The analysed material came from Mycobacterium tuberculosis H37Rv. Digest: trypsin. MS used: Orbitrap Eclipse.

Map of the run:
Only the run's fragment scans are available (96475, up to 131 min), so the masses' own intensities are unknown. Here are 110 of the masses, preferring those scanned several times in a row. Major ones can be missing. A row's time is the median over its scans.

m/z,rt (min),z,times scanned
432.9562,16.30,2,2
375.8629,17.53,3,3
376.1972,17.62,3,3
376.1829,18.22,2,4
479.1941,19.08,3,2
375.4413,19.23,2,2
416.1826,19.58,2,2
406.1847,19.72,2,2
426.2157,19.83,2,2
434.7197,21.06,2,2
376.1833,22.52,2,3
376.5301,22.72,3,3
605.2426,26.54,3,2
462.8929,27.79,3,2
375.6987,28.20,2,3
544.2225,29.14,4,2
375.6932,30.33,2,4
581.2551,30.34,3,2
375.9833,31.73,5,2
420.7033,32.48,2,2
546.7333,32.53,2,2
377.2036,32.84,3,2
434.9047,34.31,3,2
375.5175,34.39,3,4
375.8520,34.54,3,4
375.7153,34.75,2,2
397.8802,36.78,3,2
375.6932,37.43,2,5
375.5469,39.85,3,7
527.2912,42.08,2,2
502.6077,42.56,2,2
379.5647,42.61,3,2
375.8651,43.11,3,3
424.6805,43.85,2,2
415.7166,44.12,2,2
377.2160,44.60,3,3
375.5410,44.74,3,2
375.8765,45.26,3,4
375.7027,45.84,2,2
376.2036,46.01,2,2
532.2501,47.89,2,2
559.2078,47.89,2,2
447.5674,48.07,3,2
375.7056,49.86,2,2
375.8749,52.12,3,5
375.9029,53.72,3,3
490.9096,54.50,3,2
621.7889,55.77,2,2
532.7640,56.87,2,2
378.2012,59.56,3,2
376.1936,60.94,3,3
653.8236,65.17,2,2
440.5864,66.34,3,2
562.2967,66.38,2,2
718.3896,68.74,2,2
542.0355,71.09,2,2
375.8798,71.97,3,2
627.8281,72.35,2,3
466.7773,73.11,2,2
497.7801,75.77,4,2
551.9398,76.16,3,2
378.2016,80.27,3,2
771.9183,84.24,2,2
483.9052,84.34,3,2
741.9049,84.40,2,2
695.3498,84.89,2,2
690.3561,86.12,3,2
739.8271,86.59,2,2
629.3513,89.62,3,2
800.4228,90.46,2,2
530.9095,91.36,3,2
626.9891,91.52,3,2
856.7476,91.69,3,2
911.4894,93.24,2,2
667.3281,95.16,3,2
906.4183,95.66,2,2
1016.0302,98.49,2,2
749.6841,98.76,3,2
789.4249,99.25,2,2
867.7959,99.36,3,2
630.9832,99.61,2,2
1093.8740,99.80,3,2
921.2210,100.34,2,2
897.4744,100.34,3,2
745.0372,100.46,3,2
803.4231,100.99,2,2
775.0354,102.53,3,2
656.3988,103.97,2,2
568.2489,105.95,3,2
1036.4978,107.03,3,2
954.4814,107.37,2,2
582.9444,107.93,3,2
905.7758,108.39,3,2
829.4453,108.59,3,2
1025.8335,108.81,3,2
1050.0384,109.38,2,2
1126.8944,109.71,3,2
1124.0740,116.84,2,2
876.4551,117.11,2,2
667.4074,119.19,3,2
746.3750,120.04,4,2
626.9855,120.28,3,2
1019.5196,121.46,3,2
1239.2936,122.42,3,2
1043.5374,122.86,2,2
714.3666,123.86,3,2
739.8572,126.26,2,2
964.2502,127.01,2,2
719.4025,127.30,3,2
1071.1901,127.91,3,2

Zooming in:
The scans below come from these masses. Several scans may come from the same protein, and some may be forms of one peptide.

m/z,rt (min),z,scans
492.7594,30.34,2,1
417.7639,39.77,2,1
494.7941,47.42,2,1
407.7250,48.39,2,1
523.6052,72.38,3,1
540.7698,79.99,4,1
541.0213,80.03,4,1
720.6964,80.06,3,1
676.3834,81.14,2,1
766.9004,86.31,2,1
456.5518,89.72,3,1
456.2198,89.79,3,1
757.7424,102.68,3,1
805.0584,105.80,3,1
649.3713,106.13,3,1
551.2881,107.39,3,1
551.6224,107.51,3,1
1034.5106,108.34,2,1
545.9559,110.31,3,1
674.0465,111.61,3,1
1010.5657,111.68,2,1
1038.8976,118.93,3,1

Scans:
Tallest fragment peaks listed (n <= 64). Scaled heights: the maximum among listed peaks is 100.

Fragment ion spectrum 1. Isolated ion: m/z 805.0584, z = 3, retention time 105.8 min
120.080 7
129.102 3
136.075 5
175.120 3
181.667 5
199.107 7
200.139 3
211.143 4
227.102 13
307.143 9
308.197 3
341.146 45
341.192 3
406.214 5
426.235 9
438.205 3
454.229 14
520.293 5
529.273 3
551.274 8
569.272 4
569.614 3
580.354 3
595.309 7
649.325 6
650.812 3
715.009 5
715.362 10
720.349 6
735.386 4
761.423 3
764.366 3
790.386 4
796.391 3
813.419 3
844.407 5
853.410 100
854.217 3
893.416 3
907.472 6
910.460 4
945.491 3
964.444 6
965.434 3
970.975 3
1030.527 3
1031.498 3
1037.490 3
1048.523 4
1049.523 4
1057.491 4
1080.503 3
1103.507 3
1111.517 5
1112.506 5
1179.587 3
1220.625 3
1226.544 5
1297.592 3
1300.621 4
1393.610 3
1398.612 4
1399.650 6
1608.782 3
Plausible peptides: no reliable match

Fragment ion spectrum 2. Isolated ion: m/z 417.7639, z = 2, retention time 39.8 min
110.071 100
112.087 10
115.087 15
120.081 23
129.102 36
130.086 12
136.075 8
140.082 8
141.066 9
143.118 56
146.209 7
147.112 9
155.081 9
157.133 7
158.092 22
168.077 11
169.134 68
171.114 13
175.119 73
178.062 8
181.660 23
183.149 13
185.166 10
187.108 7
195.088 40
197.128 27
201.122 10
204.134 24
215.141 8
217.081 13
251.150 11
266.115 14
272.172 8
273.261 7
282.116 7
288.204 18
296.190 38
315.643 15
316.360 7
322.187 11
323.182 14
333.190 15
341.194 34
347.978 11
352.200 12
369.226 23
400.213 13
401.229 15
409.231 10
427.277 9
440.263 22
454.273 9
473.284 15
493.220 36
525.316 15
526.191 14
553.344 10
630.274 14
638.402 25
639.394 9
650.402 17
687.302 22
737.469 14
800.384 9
Plausible peptides:
1. PVIALHGK [0.99]
Protein: Acyl-CoA:diacylglycerol acyltransferase (Rv0519c, O33364)
Assigned peaks: Imm-H = 110.071, y1-H2O = 129.102, y1-NH3 = 130.086, y1 = 147.112, a2 = 169.134, y2-NH3 = 187.108, b2 = 197.128, y2 = 204.134, internal ALH = 322.187, y3-H2O = 323.182, y3 = 341.194, y4 = 454.273, y5 = 525.316, y6 = 638.402, y7 = 737.469

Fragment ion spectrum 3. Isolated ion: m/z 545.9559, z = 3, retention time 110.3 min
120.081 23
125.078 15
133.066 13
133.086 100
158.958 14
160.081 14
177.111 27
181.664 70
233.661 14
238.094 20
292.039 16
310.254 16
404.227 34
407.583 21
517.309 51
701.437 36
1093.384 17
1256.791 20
Plausible peptides:
1. MGSNAEFVVALLAASR [0.60]
Protein: Probable fatty-acid-CoA ligase FadD7 (Fatty-acid-CoA synthetase) (Fatty-acid-CoA synthase) (fadD7, O07169), if the peptide is right
Assigned peaks: Imm-F = 120.081, y4 = 404.227, y5 = 517.309, y7 = 701.437

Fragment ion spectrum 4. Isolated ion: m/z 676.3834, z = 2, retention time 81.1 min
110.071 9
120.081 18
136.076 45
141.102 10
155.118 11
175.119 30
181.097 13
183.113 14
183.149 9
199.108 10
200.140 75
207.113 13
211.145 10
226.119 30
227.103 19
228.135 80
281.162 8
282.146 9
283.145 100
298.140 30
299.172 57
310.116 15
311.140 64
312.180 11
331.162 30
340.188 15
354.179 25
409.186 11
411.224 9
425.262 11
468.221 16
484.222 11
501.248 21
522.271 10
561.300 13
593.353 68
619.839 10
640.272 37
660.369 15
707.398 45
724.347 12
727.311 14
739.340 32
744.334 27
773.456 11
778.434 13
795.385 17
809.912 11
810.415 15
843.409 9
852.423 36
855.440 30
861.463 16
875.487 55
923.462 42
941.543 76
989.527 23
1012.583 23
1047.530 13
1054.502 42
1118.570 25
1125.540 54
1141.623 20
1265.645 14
Plausible peptides:
1. LPEAPALVVTADR [0.90]
Protein: Probable fatty-acid-CoA ligase FadD7 (Fatty-acid-CoA synthetase) (Fatty-acid-CoA synthase) (fadD7, O07169)
Assigned peaks: y1 = 175.119, a2 = 183.149, b2 = 211.145, b3 = 340.188, b4 = 411.224, y5 = 561.300, y12^2 = 619.839, y6 = 660.369, y7 = 773.456, y9 = 941.543, y10 = 1012.583, y11 = 1141.623
Likely also present: NLAMALVGDHPGAS (2+), giving b2 = 228.135, b3 = 299.172, y4 = 331.162, y5 = 468.221, b5 = 501.248, y7 = 640.272, y8 = 739.340, y9 = 852.423, y10 = 923.462, y11 = 1054.502, y12 = 1125.540

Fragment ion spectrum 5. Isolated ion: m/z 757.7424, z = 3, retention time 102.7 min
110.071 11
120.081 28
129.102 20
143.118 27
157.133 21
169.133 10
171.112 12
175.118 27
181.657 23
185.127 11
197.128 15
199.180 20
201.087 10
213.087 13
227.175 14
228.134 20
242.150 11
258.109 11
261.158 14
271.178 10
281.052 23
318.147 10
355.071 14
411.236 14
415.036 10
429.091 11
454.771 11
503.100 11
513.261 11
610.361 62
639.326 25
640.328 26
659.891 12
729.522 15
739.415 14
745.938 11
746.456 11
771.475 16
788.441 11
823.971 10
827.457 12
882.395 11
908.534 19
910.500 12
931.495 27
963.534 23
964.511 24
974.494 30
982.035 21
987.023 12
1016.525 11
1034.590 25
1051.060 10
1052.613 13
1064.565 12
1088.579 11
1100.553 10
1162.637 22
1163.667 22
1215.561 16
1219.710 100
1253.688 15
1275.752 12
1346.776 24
Plausible peptides:
1. AVGATW(diox)YTAVPTIHQILLER [0.85]
Protein: Probable fatty-acid-CoA ligase FadD7 (Fatty-acid-CoA synthetase) (Fatty-acid-CoA synthase) (fadD7, O07169)
Assigned peaks: Imm-H = 110.071, a2 = 143.118, b2 = 171.112, y1 = 175.118, b3 = 228.134, y7^2 = 454.771, y10^2 = 610.361, y11^2 = 659.891, y13^2 = 745.938, y6 = 771.475, y14^2 = 827.457, b8 = 882.395, y7 = 908.534, y16^2 = 987.023, y18^2 = 1051.060, y10 = 1219.710

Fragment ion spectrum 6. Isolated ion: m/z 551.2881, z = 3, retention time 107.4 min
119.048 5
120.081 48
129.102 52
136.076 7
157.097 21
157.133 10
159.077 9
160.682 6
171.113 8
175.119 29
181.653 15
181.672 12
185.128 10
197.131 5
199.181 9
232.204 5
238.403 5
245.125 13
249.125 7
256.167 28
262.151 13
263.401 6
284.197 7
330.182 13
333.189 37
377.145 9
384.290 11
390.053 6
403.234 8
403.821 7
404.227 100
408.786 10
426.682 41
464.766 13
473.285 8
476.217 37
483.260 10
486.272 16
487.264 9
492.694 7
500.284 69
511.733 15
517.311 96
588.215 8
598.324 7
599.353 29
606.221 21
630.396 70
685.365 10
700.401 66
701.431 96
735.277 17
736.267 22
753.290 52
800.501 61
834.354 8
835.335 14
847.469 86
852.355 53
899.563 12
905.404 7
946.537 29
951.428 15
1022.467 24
Plausible peptides:
1. M(ox)GSNAEFVVALLAASR [0.99]
Protein: Probable fatty-acid-CoA ligase FadD7 (Fatty-acid-CoA synthetase) (Fatty-acid-CoA synthase) (fadD7, O07169)
Assigned peaks: Imm-F = 120.081, internal AL-CO = 157.133, internal AS = 159.077, internal VA = 171.113, y1 = 175.119, internal AL = 185.128, y2-NH3 = 245.125, internal LAA = 256.167, y2 = 262.151, internal VAL = 284.197, y3 = 333.189, y4 = 404.227, y5-NH3 = 500.284, y5 = 517.311, b6-H2O = 588.215, b6 = 606.221, y6 = 630.396, y7 = 701.431, b7-H2O = 735.277, b7-NH3 = 736.267, b7 = 753.290, y8 = 800.501, b8-H2O = 834.354, b8-NH3 = 835.335, b8 = 852.355, y9 = 899.563, b9 = 951.428, b10 = 1022.467

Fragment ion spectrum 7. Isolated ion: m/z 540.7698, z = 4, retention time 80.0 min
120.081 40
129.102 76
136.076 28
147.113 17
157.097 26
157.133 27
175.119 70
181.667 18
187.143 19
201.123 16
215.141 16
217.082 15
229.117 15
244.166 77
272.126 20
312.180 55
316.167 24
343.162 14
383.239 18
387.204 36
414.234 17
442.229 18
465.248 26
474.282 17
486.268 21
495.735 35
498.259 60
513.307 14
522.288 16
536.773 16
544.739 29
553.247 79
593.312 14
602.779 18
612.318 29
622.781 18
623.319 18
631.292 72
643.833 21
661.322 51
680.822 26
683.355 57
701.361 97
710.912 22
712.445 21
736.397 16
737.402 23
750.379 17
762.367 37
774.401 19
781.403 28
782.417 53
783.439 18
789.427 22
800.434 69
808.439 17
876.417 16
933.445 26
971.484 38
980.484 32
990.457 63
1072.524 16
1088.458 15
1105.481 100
Plausible peptides:
1. EGKPAFAVVGVDGGNTYWHR [0.99]
Protein: Acyl-CoA:diacylglycerol acyltransferase (Rv0519c, O33364)
Assigned peaks: Imm-F = 120.081, Imm-Y = 136.076, y1 = 175.119, y2 = 312.180, internal PAF = 316.167, internal PAFA = 387.204, b5-H2O = 465.248, y8^2 = 495.735, y3 = 498.259, y9-NH3^2 = 544.739, y9^2 = 553.247, y10^2 = 602.779, b6-H2O = 612.318, y11-NH3^2 = 622.781, y11^2 = 631.292, y4 = 661.322, y12^2 = 680.822, b7-H2O = 683.355, b7 = 701.361, b16^2 = 750.379, y5 = 762.367, b8-H2O = 782.417, b8 = 800.434, y6 = 876.417, y7 = 933.445, y8 = 990.457, y9-NH3 = 1088.458, y9 = 1105.481
Likely also present: VGDALSDFVR (2+), giving b2 = 157.097, b3 = 272.126, b4 = 343.162, y5 = 623.319, y6 = 736.397

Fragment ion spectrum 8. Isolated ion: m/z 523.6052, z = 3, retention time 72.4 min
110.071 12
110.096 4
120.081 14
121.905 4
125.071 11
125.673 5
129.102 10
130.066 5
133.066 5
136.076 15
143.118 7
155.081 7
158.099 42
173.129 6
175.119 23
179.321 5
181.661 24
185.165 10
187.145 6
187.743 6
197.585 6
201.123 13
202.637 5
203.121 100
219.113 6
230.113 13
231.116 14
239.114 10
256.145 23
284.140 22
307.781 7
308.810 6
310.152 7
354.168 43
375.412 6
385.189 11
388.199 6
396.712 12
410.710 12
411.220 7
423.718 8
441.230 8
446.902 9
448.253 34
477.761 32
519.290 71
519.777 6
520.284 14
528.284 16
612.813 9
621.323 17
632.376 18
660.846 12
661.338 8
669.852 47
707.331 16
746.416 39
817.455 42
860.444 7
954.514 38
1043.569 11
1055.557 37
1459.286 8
Plausible peptides:
1. MVPWTHANIASSVR [0.99]
Protein: Probable fatty-acid-CoA ligase FadD7 (Fatty-acid-CoA synthetase) (Fatty-acid-CoA synthase) (fadD7, O07169)
Assigned peaks: Imm-H = 110.071, y1 = 175.119, a2 = 203.121, b2 = 231.116, internal TH = 239.114, internal PW-CO = 256.145, internal PW = 284.140, internal THA = 310.152, internal PWT = 385.189, y12^3 = 446.902, y4 = 448.253, y9^2 = 477.761, y5 = 519.290, y10-NH3^2 = 519.777, y10^2 = 528.284, y11-NH3^2 = 612.813, y11^2 = 621.323, y6 = 632.376, y12-H2O^2 = 660.846, y12-NH3^2 = 661.338, y12^2 = 669.852, internal PWTHAN = 707.331, y7 = 746.416, y8 = 817.455, y9 = 954.514, y10 = 1055.557

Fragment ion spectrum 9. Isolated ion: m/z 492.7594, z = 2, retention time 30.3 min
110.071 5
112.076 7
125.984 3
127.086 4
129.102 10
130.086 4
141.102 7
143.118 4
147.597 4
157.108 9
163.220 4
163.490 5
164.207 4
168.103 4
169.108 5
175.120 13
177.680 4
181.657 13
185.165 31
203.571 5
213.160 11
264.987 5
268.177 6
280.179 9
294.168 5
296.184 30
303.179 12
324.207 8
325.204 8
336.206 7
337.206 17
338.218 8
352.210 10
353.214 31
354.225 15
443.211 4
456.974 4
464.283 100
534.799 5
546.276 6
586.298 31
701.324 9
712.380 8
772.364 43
Plausible peptides:
1. LVADGPEQR [0.99]
Protein: Probable transcriptional regulatory protein (Probably DeoR-family) (Rv3066, I6X658)
Assigned peaks: y1-H2O = 157.108, y1 = 175.120, a2 = 185.165, b2 = 213.160, y2 = 303.179, y5 = 586.298, y6 = 701.324, y7 = 772.364

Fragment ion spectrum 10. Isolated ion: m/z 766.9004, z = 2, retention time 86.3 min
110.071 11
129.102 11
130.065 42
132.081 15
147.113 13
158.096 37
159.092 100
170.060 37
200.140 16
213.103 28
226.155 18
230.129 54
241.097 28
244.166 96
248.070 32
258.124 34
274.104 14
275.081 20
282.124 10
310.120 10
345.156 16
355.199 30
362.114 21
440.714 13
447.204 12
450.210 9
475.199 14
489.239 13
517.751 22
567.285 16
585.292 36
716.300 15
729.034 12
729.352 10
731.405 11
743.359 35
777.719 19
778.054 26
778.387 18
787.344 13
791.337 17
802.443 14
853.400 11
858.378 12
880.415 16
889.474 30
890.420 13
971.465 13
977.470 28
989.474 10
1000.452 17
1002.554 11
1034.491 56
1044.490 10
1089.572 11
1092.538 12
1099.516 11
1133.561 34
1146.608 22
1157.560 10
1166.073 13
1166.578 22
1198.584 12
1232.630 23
Plausible peptides:
1. TGDLGSLSAAGDLSIR [0.90]
Protein: Probable fatty-acid-CoA ligase FadD7 (Fatty-acid-CoA synthetase) (Fatty-acid-CoA synthase) (fadD7, O07169)
Assigned peaks: b3 = 274.104, y7 = 731.405, y8 = 802.443, y9 = 889.474, y10 = 1002.554, y12 = 1146.608
Likely also present: WASC(cam)NIFSTQDHAAAAVVVGPHGTPDEPK (4+), giving y1 = 147.113, y2 = 244.166, b2 = 258.124, b3 = 345.156, y5 = 585.292, y7 = 743.359, y8 = 880.415, y9 = 977.470, y10 = 1034.491, y11 = 1133.561, y12 = 1232.630

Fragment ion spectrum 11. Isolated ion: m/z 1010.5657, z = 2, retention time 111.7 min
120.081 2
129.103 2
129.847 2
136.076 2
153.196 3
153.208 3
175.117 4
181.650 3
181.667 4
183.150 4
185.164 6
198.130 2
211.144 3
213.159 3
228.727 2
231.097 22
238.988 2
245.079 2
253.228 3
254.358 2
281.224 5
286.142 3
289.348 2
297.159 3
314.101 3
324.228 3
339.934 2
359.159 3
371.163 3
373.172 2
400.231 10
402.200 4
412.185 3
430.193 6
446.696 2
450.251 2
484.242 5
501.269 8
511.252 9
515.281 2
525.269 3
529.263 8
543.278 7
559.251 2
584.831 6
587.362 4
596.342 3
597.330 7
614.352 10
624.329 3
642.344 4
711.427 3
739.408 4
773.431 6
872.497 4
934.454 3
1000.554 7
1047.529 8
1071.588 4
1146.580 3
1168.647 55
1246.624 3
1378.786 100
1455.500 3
Plausible peptides:
1. IVGSDGLPLPAGAVGEIWLR [0.99]
Protein: Probable fatty-acid-CoA ligase FadD7 (Fatty-acid-CoA synthetase) (Fatty-acid-CoA synthase) (fadD7, O07169)
Assigned peaks: y1 = 175.117, internal LP-CO = 183.150, a2 = 185.164, internal LP = 211.144, b2 = 213.159, internal LPL = 324.228, internal SDGL = 373.172, a6 = 501.269, b6-H2O = 511.252, b6 = 529.263, y11^2 = 584.831, y4 = 587.362, a7 = 614.352, b7-H2O = 624.329, b7 = 642.344, b8 = 739.408, y6 = 773.431, y7 = 872.497, y9 = 1000.554, y10 = 1071.588, y11 = 1168.647, y13 = 1378.786

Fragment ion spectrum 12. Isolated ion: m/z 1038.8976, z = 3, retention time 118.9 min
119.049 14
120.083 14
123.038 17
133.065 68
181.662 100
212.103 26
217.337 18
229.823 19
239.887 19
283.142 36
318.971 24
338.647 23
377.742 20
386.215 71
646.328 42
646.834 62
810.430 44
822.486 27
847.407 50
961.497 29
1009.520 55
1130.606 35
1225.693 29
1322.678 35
Plausible peptides: none found

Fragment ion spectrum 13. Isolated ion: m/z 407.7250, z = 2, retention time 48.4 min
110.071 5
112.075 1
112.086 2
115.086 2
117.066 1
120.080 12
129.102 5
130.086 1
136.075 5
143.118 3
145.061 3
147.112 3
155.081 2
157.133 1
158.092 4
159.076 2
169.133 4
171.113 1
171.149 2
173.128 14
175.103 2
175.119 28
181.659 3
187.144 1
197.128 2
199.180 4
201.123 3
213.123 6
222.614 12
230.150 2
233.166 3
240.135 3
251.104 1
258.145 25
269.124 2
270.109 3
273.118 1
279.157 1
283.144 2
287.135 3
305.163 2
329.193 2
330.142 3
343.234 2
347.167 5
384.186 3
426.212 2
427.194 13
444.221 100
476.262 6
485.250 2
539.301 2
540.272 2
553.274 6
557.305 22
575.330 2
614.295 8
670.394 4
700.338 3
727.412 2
Plausible peptides:
1. SGLLPGDR [0.99]
Protein: Probable fatty-acid-CoA ligase FadD7 (Fatty-acid-CoA synthetase) (Fatty-acid-CoA synthase) (fadD7, O07169)
Assigned peaks: Imm-R-NH3 = 112.086, a2 = 117.066, internal GL-CO = 143.118, b2 = 145.061, internal PG = 155.081, y1-NH3 = 158.092, internal GL = 171.113, y1 = 175.119, y4^2 = 222.614, a3 = 230.150, b3-H2O = 240.135, b3 = 258.145, internal PGD = 270.109, y2-NH3 = 273.118, y5^2 = 279.157, y3-NH3 = 330.142, y3 = 347.167, y4-H2O = 426.212, y4-NH3 = 427.194, y4 = 444.221, y5-H2O = 539.301, y5-NH3 = 540.272, y5 = 557.305, y6 = 670.394, y7 = 727.412

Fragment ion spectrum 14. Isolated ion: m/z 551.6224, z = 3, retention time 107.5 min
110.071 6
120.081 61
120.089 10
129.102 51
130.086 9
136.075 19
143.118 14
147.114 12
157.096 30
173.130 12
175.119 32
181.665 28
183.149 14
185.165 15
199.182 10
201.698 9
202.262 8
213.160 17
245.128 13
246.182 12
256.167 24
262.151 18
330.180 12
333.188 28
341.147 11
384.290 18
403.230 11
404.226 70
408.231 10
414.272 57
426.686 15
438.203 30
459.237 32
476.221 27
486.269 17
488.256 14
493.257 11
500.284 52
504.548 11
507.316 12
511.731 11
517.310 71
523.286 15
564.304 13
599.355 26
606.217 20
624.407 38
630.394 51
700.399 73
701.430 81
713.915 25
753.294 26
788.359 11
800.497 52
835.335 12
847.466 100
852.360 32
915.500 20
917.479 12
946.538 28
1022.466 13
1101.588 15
Plausible peptides:
1. M(ox)GSNAEFVVALLAASR as its M+1 isotope [0.99]
Protein: Probable fatty-acid-CoA ligase FadD7 (Fatty-acid-CoA synthetase) (Fatty-acid-CoA synthase) (fadD7, O07169)
Assigned peaks: Imm-F = 120.081, y1 = 175.119, y2-NH3 = 245.128, internal LAA = 256.167, y2 = 262.151, y3 = 333.188, y4 = 404.226, y5-NH3 = 500.284, y5 = 517.310, b6 = 606.217, y6 = 630.394, y7 = 701.430, b7 = 753.294, b8-CH4SO = 788.359, y8 = 800.497, b8-NH3 = 835.335, b8 = 852.360, b10 = 1022.466

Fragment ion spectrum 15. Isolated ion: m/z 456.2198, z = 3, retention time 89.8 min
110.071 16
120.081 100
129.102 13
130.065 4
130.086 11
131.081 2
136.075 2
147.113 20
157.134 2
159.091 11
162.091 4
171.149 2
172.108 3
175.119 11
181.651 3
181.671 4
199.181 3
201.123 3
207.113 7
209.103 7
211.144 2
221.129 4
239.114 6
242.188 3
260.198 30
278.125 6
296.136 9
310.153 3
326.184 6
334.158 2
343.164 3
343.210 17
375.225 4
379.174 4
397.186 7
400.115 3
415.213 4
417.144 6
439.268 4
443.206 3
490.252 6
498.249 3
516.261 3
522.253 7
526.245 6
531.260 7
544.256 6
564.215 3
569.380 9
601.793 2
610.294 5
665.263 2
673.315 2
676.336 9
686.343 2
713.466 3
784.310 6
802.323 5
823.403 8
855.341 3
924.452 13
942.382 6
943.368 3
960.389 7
Plausible peptides:
1. FSAHTFWDDIK [0.99]
Protein: Probable fatty-acid-CoA ligase FadD7 (Fatty-acid-CoA synthetase) (Fatty-acid-CoA synthase) (fadD7, O07169)
Assigned peaks: Imm-H = 110.071, Imm-F = 120.081, y1-H2O = 129.102, y1-NH3 = 130.086, y1 = 147.113, Imm-W = 159.091, a2 = 207.113, internal AH = 209.103, internal HT = 239.114, y2-H2O = 242.188, y2 = 260.198, internal SAH-H2O = 278.125, internal SAH = 296.136, internal AHT = 310.153, internal FW = 334.158, y3 = 375.225, internal SAHT = 397.186, a4 = 415.213, internal WDD = 417.144, b4 = 443.206, y4 = 490.252, a5 = 516.261, y8-H2O^2 = 522.253, b5-H2O = 526.245, y8^2 = 531.260, b5 = 544.256, internal FWDD = 564.215, y10^2 = 610.294, b6-H2O = 673.315, y5 = 676.336, y6 = 823.403, y7 = 924.452

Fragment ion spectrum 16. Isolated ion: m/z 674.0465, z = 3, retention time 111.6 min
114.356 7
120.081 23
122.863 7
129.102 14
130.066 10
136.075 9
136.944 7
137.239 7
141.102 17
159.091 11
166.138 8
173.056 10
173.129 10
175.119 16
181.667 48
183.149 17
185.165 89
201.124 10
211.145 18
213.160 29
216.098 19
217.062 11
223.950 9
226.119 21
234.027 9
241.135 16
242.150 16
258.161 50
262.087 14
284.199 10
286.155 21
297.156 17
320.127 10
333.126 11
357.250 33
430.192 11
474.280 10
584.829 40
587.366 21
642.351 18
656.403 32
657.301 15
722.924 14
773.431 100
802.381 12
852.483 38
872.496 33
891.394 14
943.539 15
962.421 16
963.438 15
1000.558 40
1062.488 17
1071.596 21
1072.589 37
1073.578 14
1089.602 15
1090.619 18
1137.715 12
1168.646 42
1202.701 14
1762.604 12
The same neutral mass as scan 11, at another charge and at about the same time. The peaks in common include that scan's y1, y4, y6, y7, y9, y10, y11 and y11^2.
Plausible peptides:
1. IVGSDGLPLPAGAVGEIWLR [0.99]
Protein: Probable fatty-acid-CoA ligase FadD7 (Fatty-acid-CoA synthetase) (Fatty-acid-CoA synthase) (fadD7, O07169)
Assigned peaks: Imm-W = 159.091, internal DG = 173.056, y1 = 175.119, internal LP-CO = 183.149, a2 = 185.165, internal LP = 211.145, b2 = 213.160, internal PAG = 226.119, internal PAGA = 297.156, y3 = 474.280, y11^2 = 584.829, y4 = 587.366, b7 = 642.351, y6 = 773.431, b9 = 852.483, y7 = 872.496, y8 = 943.539, y9 = 1000.558, y10 = 1071.596, y11 = 1168.646

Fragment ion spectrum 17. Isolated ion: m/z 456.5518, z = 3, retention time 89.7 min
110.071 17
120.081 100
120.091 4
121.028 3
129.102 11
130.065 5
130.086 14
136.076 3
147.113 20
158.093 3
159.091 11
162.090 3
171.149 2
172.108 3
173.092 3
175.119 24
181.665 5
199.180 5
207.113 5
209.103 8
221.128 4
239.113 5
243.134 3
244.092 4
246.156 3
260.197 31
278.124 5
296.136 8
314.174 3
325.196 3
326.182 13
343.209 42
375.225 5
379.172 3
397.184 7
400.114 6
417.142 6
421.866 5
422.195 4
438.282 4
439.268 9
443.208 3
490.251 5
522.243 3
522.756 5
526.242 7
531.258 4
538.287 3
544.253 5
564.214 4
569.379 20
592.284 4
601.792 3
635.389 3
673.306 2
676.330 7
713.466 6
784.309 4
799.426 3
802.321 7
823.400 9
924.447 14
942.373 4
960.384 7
Plausible peptides:
1. FSAHTFWDDIK as its M+1 isotope [0.99]
Protein: Probable fatty-acid-CoA ligase FadD7 (Fatty-acid-CoA synthetase) (Fatty-acid-CoA synthase) (fadD7, O07169)
Assigned peaks: Imm-H = 110.071, Imm-F = 120.081, y1-H2O = 129.102, y1-NH3 = 130.086, y1 = 147.113, Imm-W = 159.091, a2 = 207.113, internal AH = 209.103, internal HT = 239.113, y2 = 260.197, internal SAH-H2O = 278.124, internal SAH = 296.136, y3 = 375.225, internal SAHT = 397.184, internal WDD = 417.142, b4 = 443.208, y4 = 490.251, b5-H2O = 526.242, y8^2 = 531.258, b5 = 544.253, b6-H2O = 673.306, y5 = 676.330, y6 = 823.400, y7 = 924.447

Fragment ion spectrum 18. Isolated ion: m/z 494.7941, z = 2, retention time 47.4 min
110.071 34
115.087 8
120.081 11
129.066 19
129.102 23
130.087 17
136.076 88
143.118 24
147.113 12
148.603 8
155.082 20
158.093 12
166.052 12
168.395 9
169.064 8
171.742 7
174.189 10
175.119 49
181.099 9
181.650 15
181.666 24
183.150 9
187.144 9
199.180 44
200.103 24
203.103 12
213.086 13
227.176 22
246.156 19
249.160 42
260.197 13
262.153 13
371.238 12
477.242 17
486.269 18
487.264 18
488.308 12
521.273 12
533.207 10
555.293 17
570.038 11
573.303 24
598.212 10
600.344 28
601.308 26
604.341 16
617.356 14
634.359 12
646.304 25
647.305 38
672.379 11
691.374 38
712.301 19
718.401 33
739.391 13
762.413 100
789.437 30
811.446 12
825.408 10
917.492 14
Plausible peptides:
1. LLASSQTLR [0.90]
Protein: Uncharacterized protein Rv1320c (Rv1320c, P9WQ29) (or a close relative)
Assigned peaks: y1-NH3 = 158.093, y1 = 175.119, a2 = 199.180, b2 = 227.176, y3-H2O = 371.238, y5 = 604.341, y6 = 691.374, y7 = 762.413
Likely also present: AGAATEVELK (2+), giving b2 = 129.066, y1 = 147.113, b3 = 200.103, y2 = 260.197, y4 = 488.308, y5 = 617.356, y6 = 718.401, y7 = 789.437, y9 = 917.492

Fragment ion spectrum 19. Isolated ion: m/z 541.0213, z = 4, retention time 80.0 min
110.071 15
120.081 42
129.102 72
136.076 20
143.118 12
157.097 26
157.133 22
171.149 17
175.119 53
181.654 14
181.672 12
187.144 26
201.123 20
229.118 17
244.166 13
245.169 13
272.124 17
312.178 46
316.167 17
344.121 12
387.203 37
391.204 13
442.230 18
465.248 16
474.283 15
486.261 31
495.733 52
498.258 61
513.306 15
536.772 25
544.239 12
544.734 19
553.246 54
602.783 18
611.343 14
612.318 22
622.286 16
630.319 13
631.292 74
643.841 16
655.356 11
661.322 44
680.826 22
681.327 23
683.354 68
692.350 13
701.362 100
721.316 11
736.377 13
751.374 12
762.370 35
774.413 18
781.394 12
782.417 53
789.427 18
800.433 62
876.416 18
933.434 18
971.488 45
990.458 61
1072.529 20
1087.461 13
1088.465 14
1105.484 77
Plausible peptides:
1. EGKPAFAVVGVDGGNTYWHR as its M+1 isotope [0.99]
Protein: Acyl-CoA:diacylglycerol acyltransferase (Rv0519c, O33364)
Assigned peaks: Imm-H = 110.071, Imm-F = 120.081, internal VG-CO = 129.102, Imm-Y = 136.076, internal VG = 157.097, y1 = 175.119, internal GVD = 272.124, y2 = 312.178, internal PAF = 316.167, internal DGGN = 344.121, internal PAFA = 387.203, b5-H2O = 465.248, y8^2 = 495.733, y3 = 498.258, y9-H2O^2 = 544.239, y9-NH3^2 = 544.734, y9^2 = 553.246, y10^2 = 602.783, b6-H2O = 612.318, y11-H2O^2 = 622.286, y11^2 = 631.292, y4 = 661.322, y12^2 = 680.826, y12^2+i = 681.327, b7-H2O = 683.354, b7 = 701.362, y5 = 762.370, b8-H2O = 782.417, b8 = 800.433, y6 = 876.416, y7 = 933.434, y8 = 990.458, y9-NH3 = 1088.465, y9 = 1105.484

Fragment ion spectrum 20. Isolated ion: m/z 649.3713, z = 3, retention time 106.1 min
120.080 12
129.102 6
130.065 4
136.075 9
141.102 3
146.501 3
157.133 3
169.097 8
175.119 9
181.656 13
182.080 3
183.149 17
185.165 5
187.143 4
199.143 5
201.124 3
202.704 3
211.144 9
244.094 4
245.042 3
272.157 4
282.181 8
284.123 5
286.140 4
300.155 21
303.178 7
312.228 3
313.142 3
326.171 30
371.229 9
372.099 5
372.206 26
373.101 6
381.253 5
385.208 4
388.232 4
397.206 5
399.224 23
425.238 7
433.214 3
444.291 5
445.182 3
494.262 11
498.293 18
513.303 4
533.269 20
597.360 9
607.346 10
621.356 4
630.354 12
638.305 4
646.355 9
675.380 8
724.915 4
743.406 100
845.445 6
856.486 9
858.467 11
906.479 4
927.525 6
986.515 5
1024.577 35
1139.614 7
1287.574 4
Plausible peptides:
1. ADLVVVPLDPALPITEQR [0.99]
Protein: Probable fatty-acid-CoA ligase FadD7 (Fatty-acid-CoA synthetase) (Fatty-acid-CoA synthase) (fadD7, O07169)
Assigned peaks: internal PA-CO = 141.102, internal PA = 169.097, y1 = 175.119, internal PL-CO = 183.149, internal VV = 199.143, internal PL = 211.144, a3 = 272.157, internal PAL = 282.181, internal DPA = 284.123, b3 = 300.155, y2 = 303.178, internal LVV = 312.228, internal PLD = 326.171, a4 = 371.229, y6^2 = 372.206, internal LDPA = 397.206, b4 = 399.224, internal VPLD = 425.238, internal PLDPA = 494.262, b5 = 498.293, y4 = 533.269, b6 = 597.360, internal PLDPAL = 607.346, y5 = 646.355, y12^2 = 675.380, y13^2 = 724.915, y6 = 743.406, y7 = 856.486, y8 = 927.525, y9 = 1024.577, y10 = 1139.614

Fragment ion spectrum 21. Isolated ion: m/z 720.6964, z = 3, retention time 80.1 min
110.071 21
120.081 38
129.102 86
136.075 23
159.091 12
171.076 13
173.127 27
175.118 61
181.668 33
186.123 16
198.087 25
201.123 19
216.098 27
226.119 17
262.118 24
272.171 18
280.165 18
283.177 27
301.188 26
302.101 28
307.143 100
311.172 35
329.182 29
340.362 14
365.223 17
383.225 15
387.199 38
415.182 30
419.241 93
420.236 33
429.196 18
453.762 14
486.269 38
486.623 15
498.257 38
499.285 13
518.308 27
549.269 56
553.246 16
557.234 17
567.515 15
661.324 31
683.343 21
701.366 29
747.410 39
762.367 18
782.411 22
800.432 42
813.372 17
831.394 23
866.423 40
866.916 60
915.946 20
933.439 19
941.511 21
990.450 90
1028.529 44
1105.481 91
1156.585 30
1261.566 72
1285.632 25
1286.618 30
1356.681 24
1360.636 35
Same neutral mass as scan 7, in a different charge state and at about the same time. Shared peaks include that scan's y1, y3, y4, y5, y7, y8, y9 and y9^2.
Plausible peptides:
1. EGKPAFAVVGVDGGNTYWHR [0.99]
Protein: Acyl-CoA:diacylglycerol acyltransferase (Rv0519c, O33364)
Assigned peaks: Imm-H = 110.071, Imm-F = 120.081, Imm-Y = 136.075, Imm-W = 159.091, y1 = 175.118, internal GKP = 283.177, internal PAFAV = 486.269, y3 = 498.257, y9^2 = 553.246, y4 = 661.324, b7-H2O = 683.343, b7 = 701.366, y5 = 762.367, b8-H2O = 782.411, b8 = 800.432, y16-NH3^2 = 866.423, b18-H2O^2 = 915.946, y7 = 933.439, y8 = 990.450, y9 = 1105.481, y11 = 1261.566, y12 = 1360.636

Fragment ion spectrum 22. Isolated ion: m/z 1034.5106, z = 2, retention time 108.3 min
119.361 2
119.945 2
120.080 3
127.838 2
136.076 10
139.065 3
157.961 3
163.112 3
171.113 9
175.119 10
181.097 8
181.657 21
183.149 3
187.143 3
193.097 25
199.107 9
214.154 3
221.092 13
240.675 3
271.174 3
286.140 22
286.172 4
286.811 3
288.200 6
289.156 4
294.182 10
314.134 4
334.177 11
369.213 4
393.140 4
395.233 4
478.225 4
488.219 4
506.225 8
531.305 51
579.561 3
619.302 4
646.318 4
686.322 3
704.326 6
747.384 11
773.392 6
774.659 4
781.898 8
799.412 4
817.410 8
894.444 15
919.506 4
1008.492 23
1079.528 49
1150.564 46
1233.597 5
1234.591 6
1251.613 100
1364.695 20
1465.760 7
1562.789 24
Plausible peptides:
1. GYLGDPTITAANFTDGWLR [0.99]
Protein: Probable fatty-acid-CoA ligase FadD7 (Fatty-acid-CoA synthetase) (Fatty-acid-CoA synthase) (fadD7, O07169)
Assigned peaks: Imm-F = 120.080, Imm-Y = 136.076, internal LG = 171.113, y1 = 175.119, internal PT-H2O = 181.097, a2 = 193.097, internal PT = 199.107, b2 = 221.092, y2-NH3 = 271.174, internal LGD = 286.140, y2 = 288.200, internal DPT = 314.134, b3 = 334.177, b5-H2O = 488.219, b5 = 506.225, y4 = 531.305, b7-H2O = 686.322, b7 = 704.326, y6 = 747.384, y14-NH3^2 = 773.392, y14^2 = 781.898, b8 = 817.410, y7 = 894.444, y8 = 1008.492, y9 = 1079.528, y10 = 1150.564, y11-H2O = 1233.597, y11-NH3 = 1234.591, y11 = 1251.613, y12 = 1364.695, y14 = 1562.789

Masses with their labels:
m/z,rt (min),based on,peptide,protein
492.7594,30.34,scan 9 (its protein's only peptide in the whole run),LVADGPEQR,Probable transcriptional regulatory protein (Probably DeoR-family) (I6X658) (rests on one peptide)
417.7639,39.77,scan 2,PVIALHGK,Acyl-CoA:diacylglycerol acyltransferase (O33364)
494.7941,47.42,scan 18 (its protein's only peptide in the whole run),LLASSQTLR,Rv1320c (or a close relative) (rests on one peptide)
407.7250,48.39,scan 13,SGLLPGDR,fadD7
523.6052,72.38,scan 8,MVPWTHANIASSVR,fadD7
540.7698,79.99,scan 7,EGKPAFAVVGVDGGNTYWHR,Acyl-CoA:diacylglycerol acyltransferase (O33364)
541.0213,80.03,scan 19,EGKPAFAVVGVDGGNTYWHR as its M+1 isotope,Acyl-CoA:diacylglycerol acyltransferase (O33364)
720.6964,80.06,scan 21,EGKPAFAVVGVDGGNTYWHR,Acyl-CoA:diacylglycerol acyltransferase (O33364)
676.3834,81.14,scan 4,LPEAPALVVTADR,fadD7
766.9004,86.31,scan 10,TGDLGSLSAAGDLSIR,fadD7
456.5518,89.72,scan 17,FSAHTFWDDIK as its M+1 isotope,fadD7
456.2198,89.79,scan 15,FSAHTFWDDIK,fadD7
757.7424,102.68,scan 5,AVGATW(diox)YTAVPTIHQILLER,fadD7
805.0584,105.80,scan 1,not assigned,-
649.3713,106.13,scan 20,ADLVVVPLDPALPITEQR,fadD7
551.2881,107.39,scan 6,M(ox)GSNAEFVVALLAASR,fadD7
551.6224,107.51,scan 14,M(ox)GSNAEFVVALLAASR as its M+1 isotope,fadD7
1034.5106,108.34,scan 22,GYLGDPTITAANFTDGWLR,fadD7
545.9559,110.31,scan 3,MGSNAEFVVALLAASR (uncertain),"fadD7, if the peptide is right"
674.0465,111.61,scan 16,IVGSDGLPLPAGAVGEIWLR,fadD7
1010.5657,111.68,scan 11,IVGSDGLPLPAGAVGEIWLR,fadD7
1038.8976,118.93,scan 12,not assigned,-

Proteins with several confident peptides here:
- Scans 2, 7, 19 and 21: 2 peptides of Acyl-CoA:diacylglycerol acyltransferase (Rv0519c, O33364). These scans cover residues 103-110 and 132-151 of its 300 residues.
- Scans 4, 5, 6, 8, 10, 11, 13, 14, 15, 16, 17, 20 and 22: 10 peptides of Probable fatty-acid-CoA ligase FadD7 (Fatty-acid-CoA synthetase) (Fatty-acid-CoA synthase) (fadD7, O07169). These scans cover residues 20-32, 54-61, 66-99, 184-197, 245-275, 358-377 and 384-418 of its 525 residues. Scan 3 may belong here too.